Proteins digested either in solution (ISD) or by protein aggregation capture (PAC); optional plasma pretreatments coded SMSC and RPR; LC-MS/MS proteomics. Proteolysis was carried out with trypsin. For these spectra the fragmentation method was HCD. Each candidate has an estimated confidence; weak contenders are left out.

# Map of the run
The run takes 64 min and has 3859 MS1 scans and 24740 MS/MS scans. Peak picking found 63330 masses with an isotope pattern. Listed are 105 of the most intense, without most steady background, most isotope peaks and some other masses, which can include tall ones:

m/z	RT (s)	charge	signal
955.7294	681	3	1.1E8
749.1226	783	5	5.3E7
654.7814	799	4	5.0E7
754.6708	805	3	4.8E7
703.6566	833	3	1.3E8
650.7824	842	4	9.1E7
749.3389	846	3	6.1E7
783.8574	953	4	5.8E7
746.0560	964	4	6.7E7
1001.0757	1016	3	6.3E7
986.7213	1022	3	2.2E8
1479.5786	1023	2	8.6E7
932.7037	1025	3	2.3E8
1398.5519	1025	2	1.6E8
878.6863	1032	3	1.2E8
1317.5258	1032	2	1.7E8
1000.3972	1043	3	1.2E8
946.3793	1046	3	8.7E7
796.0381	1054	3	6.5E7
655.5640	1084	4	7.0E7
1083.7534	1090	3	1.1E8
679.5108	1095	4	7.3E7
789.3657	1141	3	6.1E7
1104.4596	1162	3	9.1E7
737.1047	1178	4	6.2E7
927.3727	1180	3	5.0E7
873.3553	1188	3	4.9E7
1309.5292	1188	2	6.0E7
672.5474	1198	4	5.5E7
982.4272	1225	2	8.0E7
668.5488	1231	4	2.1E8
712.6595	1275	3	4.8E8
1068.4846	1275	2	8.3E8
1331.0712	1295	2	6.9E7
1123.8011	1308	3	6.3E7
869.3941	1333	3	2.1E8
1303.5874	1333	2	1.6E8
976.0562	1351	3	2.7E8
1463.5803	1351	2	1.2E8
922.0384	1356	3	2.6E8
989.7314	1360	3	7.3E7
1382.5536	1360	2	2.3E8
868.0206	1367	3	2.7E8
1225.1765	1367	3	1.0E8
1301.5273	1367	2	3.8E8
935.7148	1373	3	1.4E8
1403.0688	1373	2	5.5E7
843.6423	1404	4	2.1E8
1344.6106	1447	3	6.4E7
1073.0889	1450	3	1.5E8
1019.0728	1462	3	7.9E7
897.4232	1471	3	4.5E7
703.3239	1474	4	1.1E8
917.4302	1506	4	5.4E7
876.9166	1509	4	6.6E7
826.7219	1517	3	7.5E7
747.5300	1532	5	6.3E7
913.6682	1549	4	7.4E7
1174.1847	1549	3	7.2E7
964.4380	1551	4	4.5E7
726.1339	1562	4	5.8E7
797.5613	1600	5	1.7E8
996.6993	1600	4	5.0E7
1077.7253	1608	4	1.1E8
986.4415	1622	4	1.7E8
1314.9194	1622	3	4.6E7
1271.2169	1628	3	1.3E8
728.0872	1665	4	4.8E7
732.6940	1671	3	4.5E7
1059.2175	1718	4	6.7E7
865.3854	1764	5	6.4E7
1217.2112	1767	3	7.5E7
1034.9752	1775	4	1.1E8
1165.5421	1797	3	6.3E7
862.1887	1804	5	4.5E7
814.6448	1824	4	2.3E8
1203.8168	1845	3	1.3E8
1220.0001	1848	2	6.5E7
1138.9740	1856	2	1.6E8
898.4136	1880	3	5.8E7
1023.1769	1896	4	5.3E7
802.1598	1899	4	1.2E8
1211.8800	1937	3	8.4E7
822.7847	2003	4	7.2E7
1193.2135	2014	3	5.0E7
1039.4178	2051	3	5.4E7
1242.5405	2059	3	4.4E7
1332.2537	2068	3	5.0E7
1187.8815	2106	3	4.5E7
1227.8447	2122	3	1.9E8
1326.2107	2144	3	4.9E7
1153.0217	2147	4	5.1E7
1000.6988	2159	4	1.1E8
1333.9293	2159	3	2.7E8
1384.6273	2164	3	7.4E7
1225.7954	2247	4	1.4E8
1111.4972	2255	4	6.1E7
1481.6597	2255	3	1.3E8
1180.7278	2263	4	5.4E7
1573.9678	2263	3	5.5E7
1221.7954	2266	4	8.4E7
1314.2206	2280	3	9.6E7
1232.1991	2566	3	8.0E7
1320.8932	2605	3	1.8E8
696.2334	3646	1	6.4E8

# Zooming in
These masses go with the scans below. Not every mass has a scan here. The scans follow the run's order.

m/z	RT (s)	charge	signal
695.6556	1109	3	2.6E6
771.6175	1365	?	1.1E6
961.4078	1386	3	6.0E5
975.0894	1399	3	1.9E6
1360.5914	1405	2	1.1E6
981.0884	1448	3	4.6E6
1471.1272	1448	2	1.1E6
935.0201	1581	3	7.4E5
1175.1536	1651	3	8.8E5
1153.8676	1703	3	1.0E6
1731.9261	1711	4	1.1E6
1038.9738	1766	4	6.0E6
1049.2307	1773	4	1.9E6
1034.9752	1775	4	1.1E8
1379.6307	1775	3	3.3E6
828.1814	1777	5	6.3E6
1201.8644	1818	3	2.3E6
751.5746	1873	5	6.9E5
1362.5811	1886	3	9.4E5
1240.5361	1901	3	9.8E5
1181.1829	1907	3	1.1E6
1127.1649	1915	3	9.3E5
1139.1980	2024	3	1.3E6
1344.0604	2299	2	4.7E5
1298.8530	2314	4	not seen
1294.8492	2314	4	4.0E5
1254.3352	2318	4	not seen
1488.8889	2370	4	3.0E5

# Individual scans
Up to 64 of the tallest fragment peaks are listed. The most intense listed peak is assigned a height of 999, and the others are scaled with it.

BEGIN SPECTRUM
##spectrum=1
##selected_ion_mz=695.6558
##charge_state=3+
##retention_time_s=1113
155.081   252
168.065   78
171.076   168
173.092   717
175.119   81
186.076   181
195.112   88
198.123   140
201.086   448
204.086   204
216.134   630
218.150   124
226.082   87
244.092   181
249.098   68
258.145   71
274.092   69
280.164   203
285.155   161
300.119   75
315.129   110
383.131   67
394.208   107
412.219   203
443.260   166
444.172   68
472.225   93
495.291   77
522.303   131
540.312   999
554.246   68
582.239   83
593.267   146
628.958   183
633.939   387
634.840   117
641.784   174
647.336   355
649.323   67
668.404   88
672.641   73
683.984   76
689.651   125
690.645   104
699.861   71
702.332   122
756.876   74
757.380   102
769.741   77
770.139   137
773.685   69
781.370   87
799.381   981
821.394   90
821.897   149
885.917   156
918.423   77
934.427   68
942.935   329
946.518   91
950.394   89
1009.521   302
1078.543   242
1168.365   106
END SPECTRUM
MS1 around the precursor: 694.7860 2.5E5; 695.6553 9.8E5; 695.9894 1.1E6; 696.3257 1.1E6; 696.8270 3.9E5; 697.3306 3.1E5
Top candidate: AENEEDEHSVNYKPPAQK, probable
Annotated peaks:
  173.092 a2
  201.086 b2
  258.145 y2-NH3
  315.129 b3
  394.208 internal-PPAQ
  443.260 y4
  444.172 b4
  540.312 y5
  628.958 y16+++
  634.840 y11++
  668.404 y6
  689.651 precursor-H2O+++
  756.876 y13++
  757.380 y13++ iso1
  821.394 y14++
  821.897 y14++ iso1
  885.917 y15++
  934.427 y16-NH3++
  942.935 y16++

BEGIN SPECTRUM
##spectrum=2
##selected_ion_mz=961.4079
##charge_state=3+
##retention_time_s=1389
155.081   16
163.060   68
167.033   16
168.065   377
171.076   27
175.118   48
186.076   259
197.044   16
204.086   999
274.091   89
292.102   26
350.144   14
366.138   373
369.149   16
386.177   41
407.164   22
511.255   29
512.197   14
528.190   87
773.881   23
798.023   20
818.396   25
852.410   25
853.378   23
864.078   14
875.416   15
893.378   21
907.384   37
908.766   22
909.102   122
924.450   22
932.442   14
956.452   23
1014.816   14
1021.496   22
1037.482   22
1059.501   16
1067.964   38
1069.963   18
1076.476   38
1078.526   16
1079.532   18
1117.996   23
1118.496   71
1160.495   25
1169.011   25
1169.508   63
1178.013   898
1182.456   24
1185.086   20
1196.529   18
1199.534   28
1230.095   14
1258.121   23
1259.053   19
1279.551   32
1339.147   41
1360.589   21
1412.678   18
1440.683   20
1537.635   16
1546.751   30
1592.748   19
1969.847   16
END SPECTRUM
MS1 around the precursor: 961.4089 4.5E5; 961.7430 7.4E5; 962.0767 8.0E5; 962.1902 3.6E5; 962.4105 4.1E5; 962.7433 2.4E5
Top candidate: RNDAGSYEC[+57.0215]EIQNPASANR carrying about 730 Da of N-glycan of unsettled composition, probable
Annotated peaks:
  168.065 HexNAc-2H2O oxonium
  175.118 y1
  186.076 HexNAc-H2O oxonium
  204.086 HexNAc oxonium
  366.138 HexHexNAc oxonium
  369.149 b3-NH3
  386.177 b3
  528.190 Hex2HexNAc oxonium
  853.378 b15++
  893.378 b8
  907.384 Y3+++
  1076.476 Y0++
  1178.013 Y1++
  1182.456 b10
  1279.551 Y2++
  1360.589 Y3++
  1537.635 b13

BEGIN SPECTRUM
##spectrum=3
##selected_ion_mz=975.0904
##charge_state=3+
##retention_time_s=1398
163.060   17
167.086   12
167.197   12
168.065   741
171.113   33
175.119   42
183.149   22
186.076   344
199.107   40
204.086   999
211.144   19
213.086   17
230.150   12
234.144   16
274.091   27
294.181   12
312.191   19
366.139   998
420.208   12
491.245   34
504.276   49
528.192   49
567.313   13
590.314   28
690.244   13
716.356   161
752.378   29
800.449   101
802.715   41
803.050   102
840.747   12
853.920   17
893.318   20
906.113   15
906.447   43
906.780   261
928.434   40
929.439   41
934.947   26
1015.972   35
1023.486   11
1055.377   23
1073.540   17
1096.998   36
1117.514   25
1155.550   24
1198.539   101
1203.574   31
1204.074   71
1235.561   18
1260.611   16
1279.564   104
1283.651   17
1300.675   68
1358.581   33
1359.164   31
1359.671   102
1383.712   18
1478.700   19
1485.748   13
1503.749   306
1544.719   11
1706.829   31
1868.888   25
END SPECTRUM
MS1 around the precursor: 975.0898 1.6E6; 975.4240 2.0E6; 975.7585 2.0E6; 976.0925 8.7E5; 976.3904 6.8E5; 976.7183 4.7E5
Top candidate: LN[+1622.5816]GTDPIVAADSK, probable
Annotated peaks:
  168.065 HexNAc-2H2O oxonium
  171.113 internal-VA
  183.149 internal-PI-CO
  186.076 HexNAc-H2O oxonium
  204.086 HexNAc oxonium
  211.144 internal-PI
  213.086 internal-DP
  234.144 y2
  366.139 HexHexNAc oxonium
  420.208 y4
  491.245 y5
  528.192 Hex2HexNAc oxonium
  567.313 internal-PIVAAD
  590.314 y6
  752.378 Y1++
  800.449 y8
  853.920 Y2++
  934.947 Y3++
  1015.972 Y4++
  1073.540 y11
  1096.998 Y5++
  1300.675 Y0
  1503.749 Y1
  1706.829 Y2
  1868.888 Y3

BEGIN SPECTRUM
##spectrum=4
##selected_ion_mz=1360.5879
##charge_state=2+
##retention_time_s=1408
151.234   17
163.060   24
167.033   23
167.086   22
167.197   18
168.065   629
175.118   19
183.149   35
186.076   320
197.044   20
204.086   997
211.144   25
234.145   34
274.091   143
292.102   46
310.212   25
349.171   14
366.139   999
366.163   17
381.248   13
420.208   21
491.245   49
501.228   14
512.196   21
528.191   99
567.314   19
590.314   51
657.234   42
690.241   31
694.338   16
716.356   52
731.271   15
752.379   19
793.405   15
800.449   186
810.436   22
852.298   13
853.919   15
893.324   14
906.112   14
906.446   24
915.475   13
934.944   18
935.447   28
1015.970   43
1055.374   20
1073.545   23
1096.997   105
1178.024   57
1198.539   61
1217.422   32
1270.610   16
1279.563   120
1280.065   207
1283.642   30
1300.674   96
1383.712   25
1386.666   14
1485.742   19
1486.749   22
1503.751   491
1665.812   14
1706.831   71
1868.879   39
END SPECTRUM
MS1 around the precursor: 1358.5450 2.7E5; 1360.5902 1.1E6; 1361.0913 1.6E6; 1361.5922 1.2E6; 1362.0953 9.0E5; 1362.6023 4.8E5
Top candidate: LNGTDPIVAADSK, glycosylated (about 1419 Da of glycan, composition uncertain), probable
Annotated peaks:
  168.065 HexNAc-2H2O oxonium
  183.149 internal-PI-CO
  186.076 HexNAc-H2O oxonium
  204.086 HexNAc oxonium
  211.144 internal-PI
  234.145 y2
  310.212 internal-PIV
  349.171 y3
  366.139 HexHexNAc oxonium
  381.248 internal-PIVA
  420.208 y4
  491.245 y5
  501.228 b5
  528.191 Hex2HexNAc oxonium
  567.314 internal-PIVAAD
  590.314 y6
  694.338 b7-NH3
  752.379 Y1++
  793.405 b8-NH3
  800.449 y8
  810.436 b8
  853.919 Y2++
  915.475 y9
  934.944 Y3++
  935.447 Y3++ iso1
  1015.970 Y4++
  1073.545 y11
  1096.997 Y5++
  1300.674 Y0
  1503.751 Y1
  1706.831 Y2
  1868.879 Y3

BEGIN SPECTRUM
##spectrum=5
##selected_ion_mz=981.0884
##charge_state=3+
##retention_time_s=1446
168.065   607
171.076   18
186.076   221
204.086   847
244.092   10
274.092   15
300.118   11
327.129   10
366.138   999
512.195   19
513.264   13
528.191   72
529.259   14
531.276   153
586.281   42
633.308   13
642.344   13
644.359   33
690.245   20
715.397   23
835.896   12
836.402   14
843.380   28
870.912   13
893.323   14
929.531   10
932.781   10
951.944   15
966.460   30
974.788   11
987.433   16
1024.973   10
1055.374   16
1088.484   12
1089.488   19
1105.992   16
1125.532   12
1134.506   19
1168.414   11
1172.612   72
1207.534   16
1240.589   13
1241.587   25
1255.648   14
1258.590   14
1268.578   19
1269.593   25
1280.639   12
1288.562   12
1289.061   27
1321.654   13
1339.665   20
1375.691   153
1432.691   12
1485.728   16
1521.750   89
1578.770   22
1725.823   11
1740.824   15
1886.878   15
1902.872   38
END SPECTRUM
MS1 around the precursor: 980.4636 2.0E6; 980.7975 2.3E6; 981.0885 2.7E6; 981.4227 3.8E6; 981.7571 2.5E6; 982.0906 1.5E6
Top candidate: N[+1768.6395]ETLALPAESK, probable
Annotated peaks:
  168.065 HexNAc-2H2O oxonium
  186.076 HexNAc-H2O oxonium
  204.086 HexNAc oxonium
  244.092 b2
  327.129 b3-H2O
  366.138 HexHexNAc oxonium
  512.195 HexHexNAcFuc oxonium
  513.264 y5-H2O
  528.191 Hex2HexNAc oxonium
  529.259 b5
  531.276 y5
  642.344 b6
  644.359 y6
  715.397 y7
  870.912 Y3++
  929.531 y9
  951.944 Y4++
  1172.612 Y0
  1375.691 Y1
  1521.750 Y1+Fuc
  1578.770 Y2
  1740.824 Y3
  1902.872 Y4

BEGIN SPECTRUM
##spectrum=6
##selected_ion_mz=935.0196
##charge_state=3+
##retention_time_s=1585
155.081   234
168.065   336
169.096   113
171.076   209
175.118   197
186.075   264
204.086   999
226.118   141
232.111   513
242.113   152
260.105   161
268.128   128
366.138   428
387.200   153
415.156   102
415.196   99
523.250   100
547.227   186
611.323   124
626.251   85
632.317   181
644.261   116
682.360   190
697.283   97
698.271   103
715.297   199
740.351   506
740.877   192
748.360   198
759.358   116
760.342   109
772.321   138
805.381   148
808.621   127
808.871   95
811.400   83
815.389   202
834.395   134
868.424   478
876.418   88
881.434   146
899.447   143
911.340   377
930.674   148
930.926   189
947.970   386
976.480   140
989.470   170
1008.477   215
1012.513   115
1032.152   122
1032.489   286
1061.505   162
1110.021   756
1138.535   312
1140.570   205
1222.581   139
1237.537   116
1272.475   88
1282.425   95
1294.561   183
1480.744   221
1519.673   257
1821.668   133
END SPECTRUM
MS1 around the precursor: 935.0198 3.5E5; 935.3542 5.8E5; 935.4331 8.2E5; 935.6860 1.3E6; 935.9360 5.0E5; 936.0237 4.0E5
Top candidate: C[+57.0215]VSTNM[+15.9949]C[+57.0215]IPASFHC[+57.0215]DEESDC[+57.0215]PDR, probable
Annotated peaks:
  175.118 y1
  232.111 a2
  260.105 b2
  366.138 y6-H2O++
  387.200 y3
  547.227 y4
  911.340 y15++
  1272.475 y21++
  1282.425 y10
  1821.668 y15

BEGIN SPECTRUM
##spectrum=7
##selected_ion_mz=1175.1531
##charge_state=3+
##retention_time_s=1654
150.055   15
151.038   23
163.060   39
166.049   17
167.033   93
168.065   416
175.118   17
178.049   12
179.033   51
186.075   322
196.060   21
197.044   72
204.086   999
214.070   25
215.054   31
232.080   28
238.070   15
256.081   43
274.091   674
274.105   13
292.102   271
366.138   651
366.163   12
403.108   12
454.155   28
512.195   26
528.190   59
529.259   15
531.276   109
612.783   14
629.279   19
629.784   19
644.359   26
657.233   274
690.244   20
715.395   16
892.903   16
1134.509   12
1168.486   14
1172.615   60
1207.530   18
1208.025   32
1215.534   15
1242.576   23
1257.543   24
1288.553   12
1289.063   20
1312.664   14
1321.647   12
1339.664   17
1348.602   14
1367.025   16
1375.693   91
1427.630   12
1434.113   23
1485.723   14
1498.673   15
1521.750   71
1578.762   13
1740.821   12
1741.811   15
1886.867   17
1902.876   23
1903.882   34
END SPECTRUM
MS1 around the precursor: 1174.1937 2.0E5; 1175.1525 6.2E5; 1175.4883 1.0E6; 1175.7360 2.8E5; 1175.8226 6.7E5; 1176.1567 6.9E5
Top candidate: N[+2350.8304]ETLALPAESK, probable
Annotated peaks:
  168.065 HexNAc-2H2O oxonium
  186.075 HexNAc-H2O oxonium
  204.086 HexNAc oxonium
  274.091 NeuAc-H2O oxonium
  292.102 NeuAc oxonium
  366.138 HexHexNAc oxonium
  512.195 HexHexNAcFuc oxonium
  528.190 Hex2HexNAc oxonium
  529.259 b5
  531.276 y5
  644.359 y6
  657.233 HexHexNAcNeuAc oxonium
  715.395 y7
  1172.615 Y0
  1375.693 Y1
  1521.750 Y1+Fuc
  1578.762 Y2
  1740.821 Y3
  1741.811 Y3 iso1
  1902.876 Y4
  1903.882 Y4 iso1

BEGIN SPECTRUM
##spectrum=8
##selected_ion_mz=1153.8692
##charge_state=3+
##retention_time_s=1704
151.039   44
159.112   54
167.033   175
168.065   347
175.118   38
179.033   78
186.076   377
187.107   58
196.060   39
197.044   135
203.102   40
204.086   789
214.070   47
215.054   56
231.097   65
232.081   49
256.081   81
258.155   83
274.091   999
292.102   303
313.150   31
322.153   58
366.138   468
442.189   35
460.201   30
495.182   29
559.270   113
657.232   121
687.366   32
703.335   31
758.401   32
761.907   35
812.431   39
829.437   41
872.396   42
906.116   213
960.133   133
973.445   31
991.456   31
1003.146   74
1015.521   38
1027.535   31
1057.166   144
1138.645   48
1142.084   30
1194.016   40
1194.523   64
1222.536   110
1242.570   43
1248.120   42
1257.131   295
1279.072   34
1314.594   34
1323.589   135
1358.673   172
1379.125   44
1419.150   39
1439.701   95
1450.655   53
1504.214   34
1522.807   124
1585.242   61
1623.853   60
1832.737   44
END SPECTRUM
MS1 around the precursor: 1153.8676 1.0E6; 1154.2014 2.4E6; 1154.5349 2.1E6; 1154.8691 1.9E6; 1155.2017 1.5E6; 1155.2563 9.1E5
Top candidate: SVVC[+57.0215]LGSGAALGPGQGEAGAGTGQSC[+57.0215]PTGSRPPDM[+15.9949]R as its M+1 isotope, favoured; else SVVC[+57.0215]LGSGAALGP[+15.9949]GQGEAGAGTGQSC[+57.0215]PTGSRPPDMR as its M+1 isotope, outside chance
Too few site-determining ions to place the modification firmly.
Annotated peaks (best match):
  159.112 a2
  175.118 y1
  187.107 b2
  258.155 y2-CH4SO
  322.153 y2
  1015.521 b11
  1194.016 y24++
  1194.523 y24++ iso1
  1222.536 y25++
  1279.072 y26++
  1314.594 y27++
  1450.655 y31++

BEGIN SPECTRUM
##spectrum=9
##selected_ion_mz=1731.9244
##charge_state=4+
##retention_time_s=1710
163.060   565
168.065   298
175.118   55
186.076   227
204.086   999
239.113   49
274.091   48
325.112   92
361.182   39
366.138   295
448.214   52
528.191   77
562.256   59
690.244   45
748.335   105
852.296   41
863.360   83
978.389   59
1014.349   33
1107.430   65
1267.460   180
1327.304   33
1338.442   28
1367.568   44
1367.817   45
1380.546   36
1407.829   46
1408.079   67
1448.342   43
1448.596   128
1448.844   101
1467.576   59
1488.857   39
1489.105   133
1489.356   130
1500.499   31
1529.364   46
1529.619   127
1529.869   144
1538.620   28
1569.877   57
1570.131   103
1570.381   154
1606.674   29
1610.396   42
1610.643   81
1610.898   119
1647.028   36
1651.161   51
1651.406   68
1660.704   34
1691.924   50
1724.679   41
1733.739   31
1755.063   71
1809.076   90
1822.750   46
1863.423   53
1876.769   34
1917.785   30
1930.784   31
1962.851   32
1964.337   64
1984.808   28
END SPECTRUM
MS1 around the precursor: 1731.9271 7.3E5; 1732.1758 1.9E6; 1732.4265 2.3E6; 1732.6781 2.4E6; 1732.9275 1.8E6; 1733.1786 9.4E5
Top candidate: no peptide assigned

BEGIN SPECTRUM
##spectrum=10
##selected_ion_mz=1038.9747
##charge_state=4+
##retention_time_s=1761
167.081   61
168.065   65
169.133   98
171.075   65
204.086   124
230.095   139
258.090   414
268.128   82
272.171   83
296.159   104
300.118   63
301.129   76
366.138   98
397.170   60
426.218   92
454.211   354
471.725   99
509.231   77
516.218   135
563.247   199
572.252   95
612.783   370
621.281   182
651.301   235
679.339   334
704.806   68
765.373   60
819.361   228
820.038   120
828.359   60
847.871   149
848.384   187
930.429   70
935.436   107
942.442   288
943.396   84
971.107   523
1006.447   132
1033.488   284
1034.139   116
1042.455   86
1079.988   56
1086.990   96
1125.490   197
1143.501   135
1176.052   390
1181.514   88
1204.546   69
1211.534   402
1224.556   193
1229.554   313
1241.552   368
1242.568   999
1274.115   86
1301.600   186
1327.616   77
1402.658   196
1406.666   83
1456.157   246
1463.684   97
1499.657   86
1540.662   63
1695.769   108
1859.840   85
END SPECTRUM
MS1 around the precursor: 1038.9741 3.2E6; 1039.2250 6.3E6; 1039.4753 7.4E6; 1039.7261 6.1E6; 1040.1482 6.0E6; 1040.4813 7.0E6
Top candidate: HYTNPSQDVTVPC[+57.0215]PVPSTPPTPSPSTPPTPSP[+15.9949]SC[+57.0215]C[+57.0215]HPR, outside chance; else HYTNPSQDVTVPC[+57.0215]PVPSTPPTPSPSTP[+15.9949]PTPSPSC[+57.0215]C[+57.0215]HPR, outside chance; else HYTNPSQDVTVPC[+57.0215]PVPSTPPTPSPSTPP[+15.9949]TPSPSC[+57.0215]C[+57.0215]HPR, outside chance; else HYTNPSQDVTVPC[+57.0215]PVPSTPPTPSPSTPPTP[+15.9949]SPSC[+57.0215]C[+57.0215]HPR, outside chance
Too few site-determining ions to place the modification firmly.
Annotated peaks (best match):
  230.095 internal-PC[+57.0215]-CO
  258.090 internal-PC[+57.0215]
  272.171 y2
  296.159 internal-TPP
  301.129 b2
  454.211 internal-VPC[+57.0215]P
  516.218 b4
  563.247 b10-H2O++
  572.252 b10++
  612.783 b11-H2O++
  704.806 y12++
  820.038 y23+++
  828.359 b7
  848.384 b15++
  971.107 y27+++
  1042.455 b9
  1086.990 y20++
  1125.490 b10-H2O
  1143.501 b10
  1224.556 b11-H2O
  1229.554 y23++
  1242.568 b11
  1327.616 y25++
  1456.157 y27++
  1499.657 b13
  1695.769 b15

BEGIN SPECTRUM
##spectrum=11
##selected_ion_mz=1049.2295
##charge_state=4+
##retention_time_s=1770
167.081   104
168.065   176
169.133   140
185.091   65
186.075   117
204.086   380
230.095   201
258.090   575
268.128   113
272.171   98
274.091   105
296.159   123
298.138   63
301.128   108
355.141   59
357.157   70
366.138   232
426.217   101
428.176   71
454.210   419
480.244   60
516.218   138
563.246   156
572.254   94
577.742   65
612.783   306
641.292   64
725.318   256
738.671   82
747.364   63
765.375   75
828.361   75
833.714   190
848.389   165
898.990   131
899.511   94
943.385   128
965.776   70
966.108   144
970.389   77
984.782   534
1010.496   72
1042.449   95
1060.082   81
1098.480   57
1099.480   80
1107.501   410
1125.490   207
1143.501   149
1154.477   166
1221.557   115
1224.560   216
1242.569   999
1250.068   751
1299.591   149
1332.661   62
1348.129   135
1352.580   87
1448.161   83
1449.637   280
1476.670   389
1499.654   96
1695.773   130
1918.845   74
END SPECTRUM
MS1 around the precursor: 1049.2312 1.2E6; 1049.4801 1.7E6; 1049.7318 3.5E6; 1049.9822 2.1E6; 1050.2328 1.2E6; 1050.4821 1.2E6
Top candidate: HYTNPSQDVTVPC[+57.0215]PVPSTPPTPSPSTPPTPSPSC[+57.0215]C[+57.0215]H[+57.0215]PR, uncertain
Annotated peaks:
  167.081 internal-PS-H2O
  185.091 internal-PS
  230.095 internal-PC[+57.0215]-CO
  258.090 internal-PC[+57.0215]
  272.171 y2
  296.159 internal-TPP
  301.128 b2
  355.141 internal-PC[+57.0215]P
  357.157 internal-VPC[+57.0215]
  428.176 internal-PSQD
  454.210 internal-VPC[+57.0215]P
  480.244 internal-PSTPP
  516.218 b4
  563.246 b10-H2O++
  572.254 b10++
  577.742 y9++
  612.783 b11-H2O++
  725.318 y12++
  738.671 y20+++
  828.361 b7
  833.714 y23+++
  848.389 b15++
  943.385 b8
  970.389 y7
  984.782 y27+++
  1042.449 b9
  1107.501 y20++
  1125.490 b10-H2O
  1143.501 b10
  1154.477 y9
  1224.560 b11-H2O
  1242.569 b11
  1250.068 y23++
  1299.591 y24++
  1348.129 y25++
  1352.580 y11
  1449.637 y12
  1476.670 y27++
  1499.654 b13
  1695.773 b15
  1918.845 y17

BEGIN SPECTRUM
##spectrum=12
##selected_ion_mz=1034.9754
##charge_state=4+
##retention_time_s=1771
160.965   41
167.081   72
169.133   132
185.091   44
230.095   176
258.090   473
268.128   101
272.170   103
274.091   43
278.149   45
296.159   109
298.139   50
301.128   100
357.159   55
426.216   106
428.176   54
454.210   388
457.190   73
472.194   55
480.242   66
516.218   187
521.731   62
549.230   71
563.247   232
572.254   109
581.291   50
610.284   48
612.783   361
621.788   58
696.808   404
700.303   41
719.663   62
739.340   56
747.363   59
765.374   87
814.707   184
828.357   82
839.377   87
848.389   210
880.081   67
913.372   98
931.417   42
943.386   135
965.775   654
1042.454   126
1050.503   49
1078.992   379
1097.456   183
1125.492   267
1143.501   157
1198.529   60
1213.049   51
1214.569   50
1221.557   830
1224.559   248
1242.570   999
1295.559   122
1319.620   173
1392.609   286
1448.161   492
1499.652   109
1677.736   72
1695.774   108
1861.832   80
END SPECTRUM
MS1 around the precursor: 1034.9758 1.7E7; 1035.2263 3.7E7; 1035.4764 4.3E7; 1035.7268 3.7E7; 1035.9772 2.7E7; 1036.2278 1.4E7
Top candidate: HYTNPSQDVTVPC[+57.0215]PVPSTPPTPSPSTPPTPSPSC[+57.0215]C[+57.0215]HPR, secure
Annotated peaks:
  167.081 internal-PS-H2O
  185.091 internal-PS
  230.095 internal-PC[+57.0215]-CO
  258.090 internal-PC[+57.0215]
  272.170 y2
  278.149 internal-TPP-H2O
  296.159 internal-TPP
  301.128 b2
  357.159 internal-VPC[+57.0215]
  428.176 internal-PSQD
  454.210 internal-VPC[+57.0215]P
  457.190 y7++
  472.194 b8++
  480.242 internal-PSTPP
  516.218 b4
  521.731 b9++
  549.230 y9++
  563.247 b10-H2O++
  572.254 b10++
  581.291 internal-PSTPPT
  612.783 b11-H2O++
  621.788 b11++
  696.808 y12++
  700.303 b6
  719.663 y20+++
  814.707 y23+++
  828.357 b7
  839.377 y15++
  848.389 b15++
  880.081 y25+++
  913.372 y7
  931.417 y17++
  943.386 b8
  965.775 y27+++
  1042.454 b9
  1078.992 y20++
  1097.456 y9
  1125.492 b10-H2O
  1143.501 b10
  1213.049 y23-NH3++
  1214.569 a11
  1221.557 y23++
  1224.559 b11-H2O
  1242.570 b11
  1295.559 y11
  1319.620 y25++
  1392.609 y12
  1448.161 y27++
  1499.652 b13
  1677.736 y15
  1695.774 b15
  1861.832 y17

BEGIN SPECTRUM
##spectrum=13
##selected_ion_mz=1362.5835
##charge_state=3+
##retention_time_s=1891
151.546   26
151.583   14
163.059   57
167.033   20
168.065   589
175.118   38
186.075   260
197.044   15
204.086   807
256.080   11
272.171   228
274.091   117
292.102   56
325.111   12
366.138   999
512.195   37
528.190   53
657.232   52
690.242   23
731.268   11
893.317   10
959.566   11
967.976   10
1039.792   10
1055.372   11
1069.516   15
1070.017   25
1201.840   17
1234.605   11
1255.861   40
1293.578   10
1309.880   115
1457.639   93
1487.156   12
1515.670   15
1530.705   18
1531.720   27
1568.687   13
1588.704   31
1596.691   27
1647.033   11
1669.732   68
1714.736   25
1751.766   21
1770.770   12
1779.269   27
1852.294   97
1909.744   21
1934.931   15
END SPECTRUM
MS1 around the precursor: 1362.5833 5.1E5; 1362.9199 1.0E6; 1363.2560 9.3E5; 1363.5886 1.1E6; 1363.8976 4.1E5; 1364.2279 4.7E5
Top candidate: no peptide assigned

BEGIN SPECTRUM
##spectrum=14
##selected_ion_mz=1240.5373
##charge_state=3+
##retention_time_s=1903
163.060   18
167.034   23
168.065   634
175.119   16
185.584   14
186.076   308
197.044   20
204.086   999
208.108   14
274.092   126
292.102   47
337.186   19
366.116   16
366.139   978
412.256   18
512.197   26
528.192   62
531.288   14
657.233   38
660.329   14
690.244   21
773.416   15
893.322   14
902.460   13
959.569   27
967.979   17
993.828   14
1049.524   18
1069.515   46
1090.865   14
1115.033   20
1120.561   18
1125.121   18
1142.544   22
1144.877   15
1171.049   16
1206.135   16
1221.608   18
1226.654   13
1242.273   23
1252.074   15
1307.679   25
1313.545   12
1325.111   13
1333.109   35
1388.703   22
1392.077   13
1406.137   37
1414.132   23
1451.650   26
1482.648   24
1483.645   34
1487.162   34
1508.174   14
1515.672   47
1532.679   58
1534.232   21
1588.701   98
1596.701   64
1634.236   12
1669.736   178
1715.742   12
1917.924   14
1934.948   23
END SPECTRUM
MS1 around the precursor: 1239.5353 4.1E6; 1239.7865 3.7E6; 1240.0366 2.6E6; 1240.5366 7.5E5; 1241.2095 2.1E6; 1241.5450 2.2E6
Top candidate: TLAGENQTAFEIEELNR plus an N-glycan near 1785 Da; its composition is open, probable
Annotated peaks:
  168.065 HexNAc-2H2O oxonium
  175.119 y1
  186.076 HexNAc-H2O oxonium
  204.086 HexNAc oxonium
  366.139 HexHexNAc oxonium
  528.192 Hex2HexNAc oxonium
  531.288 y4
  660.329 y5
  773.416 y6
  902.460 y7
  967.979 Y0++
  1049.524 y8
  1069.515 Y1++
  1120.561 y9
  1171.049 Y2++
  1221.608 y10
  1252.074 Y3++
  1333.109 Y4++
  1414.132 Y5++
  1934.948 Y0

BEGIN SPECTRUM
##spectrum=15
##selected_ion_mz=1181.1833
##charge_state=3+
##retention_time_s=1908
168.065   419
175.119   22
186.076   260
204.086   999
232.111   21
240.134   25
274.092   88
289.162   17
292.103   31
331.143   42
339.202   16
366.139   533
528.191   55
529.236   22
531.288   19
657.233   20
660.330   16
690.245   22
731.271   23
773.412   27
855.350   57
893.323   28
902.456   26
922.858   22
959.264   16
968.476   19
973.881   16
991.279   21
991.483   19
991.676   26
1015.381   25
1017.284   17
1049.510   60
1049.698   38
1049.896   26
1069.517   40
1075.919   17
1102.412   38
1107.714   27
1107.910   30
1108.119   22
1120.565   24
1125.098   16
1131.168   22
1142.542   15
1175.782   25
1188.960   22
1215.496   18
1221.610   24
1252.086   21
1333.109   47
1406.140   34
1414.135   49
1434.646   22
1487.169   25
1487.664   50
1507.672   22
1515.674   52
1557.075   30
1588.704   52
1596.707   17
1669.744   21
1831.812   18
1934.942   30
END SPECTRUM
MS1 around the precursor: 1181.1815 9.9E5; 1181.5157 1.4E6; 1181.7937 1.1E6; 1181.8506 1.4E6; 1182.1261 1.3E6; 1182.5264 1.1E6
Top candidate: TLAGENQTAFEIEELNR with an N-glycan of about 1607 Da, composition not settled, probable
Annotated peaks:
  168.065 HexNAc-2H2O oxonium
  175.119 y1
  186.076 HexNAc-H2O oxonium
  204.086 HexNAc oxonium
  289.162 y2
  366.139 HexHexNAc oxonium
  528.191 Hex2HexNAc oxonium
  531.288 y4
  660.330 y5
  773.412 y6
  902.456 y7
  1069.517 Y1++
  1120.565 y9
  1142.542 Y1+Fuc++
  1221.610 y10
  1252.086 Y3++
  1333.109 Y4++
  1414.135 Y5++
  1934.942 Y0

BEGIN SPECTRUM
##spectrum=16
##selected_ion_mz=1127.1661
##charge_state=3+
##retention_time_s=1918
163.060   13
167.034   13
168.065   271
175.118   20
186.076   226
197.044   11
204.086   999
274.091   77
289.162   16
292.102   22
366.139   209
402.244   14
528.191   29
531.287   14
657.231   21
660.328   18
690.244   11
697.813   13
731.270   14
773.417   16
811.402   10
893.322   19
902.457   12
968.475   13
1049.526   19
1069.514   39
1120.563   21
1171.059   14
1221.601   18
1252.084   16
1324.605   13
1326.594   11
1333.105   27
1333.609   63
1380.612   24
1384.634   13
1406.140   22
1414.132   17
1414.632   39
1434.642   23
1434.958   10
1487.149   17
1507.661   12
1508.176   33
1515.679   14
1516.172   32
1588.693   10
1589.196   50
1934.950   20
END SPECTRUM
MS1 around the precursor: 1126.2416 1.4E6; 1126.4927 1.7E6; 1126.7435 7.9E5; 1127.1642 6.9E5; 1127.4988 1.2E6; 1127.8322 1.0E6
Top candidate: TLAGENQTAFEIEELNR carrying about 1445 Da of N-glycan of unsettled composition, probable
Annotated peaks:
  168.065 HexNAc-2H2O oxonium
  175.118 y1
  186.076 HexNAc-H2O oxonium
  204.086 HexNAc oxonium
  289.162 y2
  366.139 HexHexNAc oxonium
  402.244 y3
  528.191 Hex2HexNAc oxonium
  531.287 y4
  660.328 y5
  773.417 y6
  902.457 y7
  1049.526 y8
  1069.514 Y1++
  1120.563 y9
  1171.059 Y2++
  1221.601 y10
  1252.084 Y3++
  1333.105 Y4++
  1333.609 Y4++ iso1
  1414.132 Y5++
  1414.632 Y5++ iso1
  1934.950 Y0

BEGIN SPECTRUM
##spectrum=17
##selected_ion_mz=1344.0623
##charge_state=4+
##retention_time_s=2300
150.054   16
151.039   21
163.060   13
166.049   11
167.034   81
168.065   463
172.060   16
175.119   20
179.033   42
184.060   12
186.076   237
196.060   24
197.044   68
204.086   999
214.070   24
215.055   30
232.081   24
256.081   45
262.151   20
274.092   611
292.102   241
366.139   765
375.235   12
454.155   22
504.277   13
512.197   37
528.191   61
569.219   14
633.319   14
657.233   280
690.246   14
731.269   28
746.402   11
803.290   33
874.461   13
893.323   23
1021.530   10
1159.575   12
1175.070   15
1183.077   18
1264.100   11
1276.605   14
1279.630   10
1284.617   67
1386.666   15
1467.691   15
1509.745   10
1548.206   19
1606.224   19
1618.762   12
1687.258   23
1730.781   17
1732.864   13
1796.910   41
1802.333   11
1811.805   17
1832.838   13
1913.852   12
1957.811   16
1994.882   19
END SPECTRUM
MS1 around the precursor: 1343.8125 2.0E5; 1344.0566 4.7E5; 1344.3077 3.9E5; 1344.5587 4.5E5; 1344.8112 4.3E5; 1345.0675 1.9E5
Top candidate: AALAAFNAQNN[+3007.0580]GSNFQLEEISR as its M+1 isotope, probable
Annotated peaks:
  168.065 HexNAc-2H2O oxonium
  175.119 y1
  186.076 HexNAc-H2O oxonium
  204.086 HexNAc oxonium
  262.151 y2
  274.092 NeuAc-H2O oxonium
  292.102 NeuAc oxonium
  366.139 HexHexNAc oxonium
  375.235 y3
  504.277 y4
  512.197 HexHexNAcFuc oxonium
  528.191 Hex2HexNAc oxonium
  633.319 y5
  657.233 HexHexNAcNeuAc oxonium
  746.402 y6
  874.461 y7
  1021.530 y8
  1183.077 Y0++
  1279.630 y11
  1284.617 Y1++
  1548.206 Y4++

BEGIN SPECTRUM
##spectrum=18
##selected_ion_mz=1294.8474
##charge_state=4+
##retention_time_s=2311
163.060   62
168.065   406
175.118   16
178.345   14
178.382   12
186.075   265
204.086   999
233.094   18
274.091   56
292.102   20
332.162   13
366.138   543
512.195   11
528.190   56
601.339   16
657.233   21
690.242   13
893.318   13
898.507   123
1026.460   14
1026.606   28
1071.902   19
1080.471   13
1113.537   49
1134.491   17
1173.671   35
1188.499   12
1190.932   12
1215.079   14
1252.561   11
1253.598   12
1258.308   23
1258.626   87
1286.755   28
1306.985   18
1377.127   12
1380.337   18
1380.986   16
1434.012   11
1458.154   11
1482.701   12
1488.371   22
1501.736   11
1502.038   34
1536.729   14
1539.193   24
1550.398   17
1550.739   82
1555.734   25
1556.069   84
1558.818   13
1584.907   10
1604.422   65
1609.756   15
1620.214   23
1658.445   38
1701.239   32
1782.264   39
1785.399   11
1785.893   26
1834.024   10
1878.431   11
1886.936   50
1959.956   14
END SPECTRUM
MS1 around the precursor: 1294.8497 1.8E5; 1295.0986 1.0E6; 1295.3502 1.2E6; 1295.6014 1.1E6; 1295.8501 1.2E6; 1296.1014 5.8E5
Top candidate: GEDDSGPPPSTVINQNETFANIIFKPTVVQQAR, glycosylated (about 1607 Da of glycan, composition uncertain), probable
Annotated peaks:
  168.065 HexNAc-2H2O oxonium
  175.118 y1
  186.075 HexNAc-H2O oxonium
  204.086 HexNAc oxonium
  366.138 HexHexNAc oxonium
  512.195 HexHexNAcFuc oxonium
  528.190 Hex2HexNAc oxonium
  601.339 y5
  898.507 y8
  1026.606 y9
  1173.671 y10
  1252.561 b13
  1286.755 y11
  1306.985 Y1+Fuc+++
  1434.012 Y4+++
  1584.907 y14
  1785.399 Y0++
  1785.893 Y0++ iso1
  1886.936 Y1++
  1959.956 Y1+Fuc++

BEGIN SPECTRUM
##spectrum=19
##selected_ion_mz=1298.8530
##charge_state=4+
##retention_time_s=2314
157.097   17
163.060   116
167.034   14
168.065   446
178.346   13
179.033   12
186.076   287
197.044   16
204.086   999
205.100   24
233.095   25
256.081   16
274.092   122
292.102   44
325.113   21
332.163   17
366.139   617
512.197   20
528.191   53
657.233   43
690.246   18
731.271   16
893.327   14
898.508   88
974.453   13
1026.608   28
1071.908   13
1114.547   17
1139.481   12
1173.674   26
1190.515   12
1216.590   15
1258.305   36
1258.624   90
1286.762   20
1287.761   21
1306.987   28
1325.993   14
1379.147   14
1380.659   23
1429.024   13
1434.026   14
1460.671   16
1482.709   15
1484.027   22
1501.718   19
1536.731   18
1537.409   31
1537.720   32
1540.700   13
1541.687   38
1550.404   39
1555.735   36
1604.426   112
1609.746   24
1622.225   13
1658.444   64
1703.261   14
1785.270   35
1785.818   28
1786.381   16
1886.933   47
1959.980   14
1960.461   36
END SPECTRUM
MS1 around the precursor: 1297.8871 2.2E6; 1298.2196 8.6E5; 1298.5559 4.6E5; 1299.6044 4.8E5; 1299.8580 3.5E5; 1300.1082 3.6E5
Top candidate: none found

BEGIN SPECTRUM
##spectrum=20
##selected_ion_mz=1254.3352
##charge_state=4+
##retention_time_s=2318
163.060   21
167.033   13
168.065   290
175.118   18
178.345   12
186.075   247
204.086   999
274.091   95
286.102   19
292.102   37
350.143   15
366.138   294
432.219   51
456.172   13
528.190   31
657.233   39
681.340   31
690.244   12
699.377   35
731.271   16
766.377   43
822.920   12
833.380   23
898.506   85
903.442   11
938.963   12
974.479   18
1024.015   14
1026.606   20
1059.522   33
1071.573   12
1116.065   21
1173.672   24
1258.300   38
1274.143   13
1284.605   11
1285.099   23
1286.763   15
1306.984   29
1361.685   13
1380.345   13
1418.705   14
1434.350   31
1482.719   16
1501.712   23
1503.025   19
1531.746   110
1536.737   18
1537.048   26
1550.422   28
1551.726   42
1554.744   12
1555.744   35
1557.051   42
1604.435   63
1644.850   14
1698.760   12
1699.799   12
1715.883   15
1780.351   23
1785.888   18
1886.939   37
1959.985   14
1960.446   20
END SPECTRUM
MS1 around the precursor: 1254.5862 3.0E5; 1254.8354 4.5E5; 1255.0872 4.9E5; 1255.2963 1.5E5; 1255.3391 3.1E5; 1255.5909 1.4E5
Top candidate: no confident match

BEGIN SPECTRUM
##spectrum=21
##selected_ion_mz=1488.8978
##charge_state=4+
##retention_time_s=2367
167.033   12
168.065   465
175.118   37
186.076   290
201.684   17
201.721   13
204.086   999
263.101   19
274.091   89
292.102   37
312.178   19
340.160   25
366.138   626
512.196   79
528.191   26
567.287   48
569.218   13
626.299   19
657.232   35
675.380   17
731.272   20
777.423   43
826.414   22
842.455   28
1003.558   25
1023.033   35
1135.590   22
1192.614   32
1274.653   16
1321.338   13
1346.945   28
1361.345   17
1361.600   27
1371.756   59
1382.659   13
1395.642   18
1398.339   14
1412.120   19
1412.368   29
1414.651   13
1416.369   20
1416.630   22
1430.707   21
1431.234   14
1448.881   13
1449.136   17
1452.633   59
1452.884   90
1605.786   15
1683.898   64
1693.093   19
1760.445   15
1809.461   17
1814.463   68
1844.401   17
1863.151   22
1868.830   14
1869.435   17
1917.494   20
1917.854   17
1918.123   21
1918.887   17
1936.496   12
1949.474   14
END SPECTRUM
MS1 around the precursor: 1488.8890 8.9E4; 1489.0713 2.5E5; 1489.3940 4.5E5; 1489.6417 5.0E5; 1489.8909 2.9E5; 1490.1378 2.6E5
Top candidate: no reliable match

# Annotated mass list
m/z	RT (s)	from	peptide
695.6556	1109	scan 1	AENEEDEHSVNYKPPAQK
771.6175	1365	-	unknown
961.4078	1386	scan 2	RNDAGSYEC[+57.0215]EIQNPASANR, glycosylated (about 730 Da of glycan, composition uncertain)
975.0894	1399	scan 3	LN[+1622.5816]GTDPIVAADSK
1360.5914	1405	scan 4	LNGTDPIVAADSK plus an N-glycan near 1419 Da; its composition is open
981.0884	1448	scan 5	N[+1768.6395]ETLALPAESK
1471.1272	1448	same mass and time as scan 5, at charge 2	N[+1768.6395]ETLALPAESK
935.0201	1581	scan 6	C[+57.0215]VSTNM[+15.9949]C[+57.0215]IPASFHC[+57.0215]DEESDC[+57.0215]PDR
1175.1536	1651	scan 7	N[+2350.8304]ETLALPAESK
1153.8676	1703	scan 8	SVVC[+57.0215]LGSGAALGPGQGEAGAGTGQSC[+57.0215]PTGSRPPDM[+15.9949]R as its M+1 isotope (site uncertain)
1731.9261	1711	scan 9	unknown
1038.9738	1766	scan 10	HYTNPSQDVTVPC[+57.0215]PVPSTPPTPSPSTPPTPSP[+15.9949]SC[+57.0215]C[+57.0215]HPR (only a guess)
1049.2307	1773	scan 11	HYTNPSQDVTVPC[+57.0215]PVPSTPPTPSPSTPPTPSPSC[+57.0215]C[+57.0215]H[+57.0215]PR (only a guess)
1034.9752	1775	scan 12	HYTNPSQDVTVPC[+57.0215]PVPSTPPTPSPSTPPTPSPSC[+57.0215]C[+57.0215]HPR
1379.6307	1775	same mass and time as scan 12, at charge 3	HYTNPSQDVTVPC[+57.0215]PVPSTPPTPSPSTPPTPSPSC[+57.0215]C[+57.0215]HPR
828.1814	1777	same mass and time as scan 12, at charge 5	HYTNPSQDVTVPC[+57.0215]PVPSTPPTPSPSTPPTPSPSC[+57.0215]C[+57.0215]HPR
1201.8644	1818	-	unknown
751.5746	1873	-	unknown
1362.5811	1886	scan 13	unknown
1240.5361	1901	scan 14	TLAGENQTAFEIEELNR with an N-glycan of about 1785 Da, composition not settled
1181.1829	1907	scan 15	TLAGENQTAFEIEELNR with an N-glycan of about 1607 Da, composition not settled
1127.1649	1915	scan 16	TLAGENQTAFEIEELNR carrying about 1445 Da of N-glycan of unsettled composition
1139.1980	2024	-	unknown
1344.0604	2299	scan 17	AALAAFNAQNN[+3007.0580]GSNFQLEEISR as its M+1 isotope
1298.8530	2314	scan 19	unknown
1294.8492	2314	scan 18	GEDDSGPPPSTVINQNETFANIIFKPTVVQQAR carrying about 1607 Da of N-glycan of unsettled composition
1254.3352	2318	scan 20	unknown
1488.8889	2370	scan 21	unknown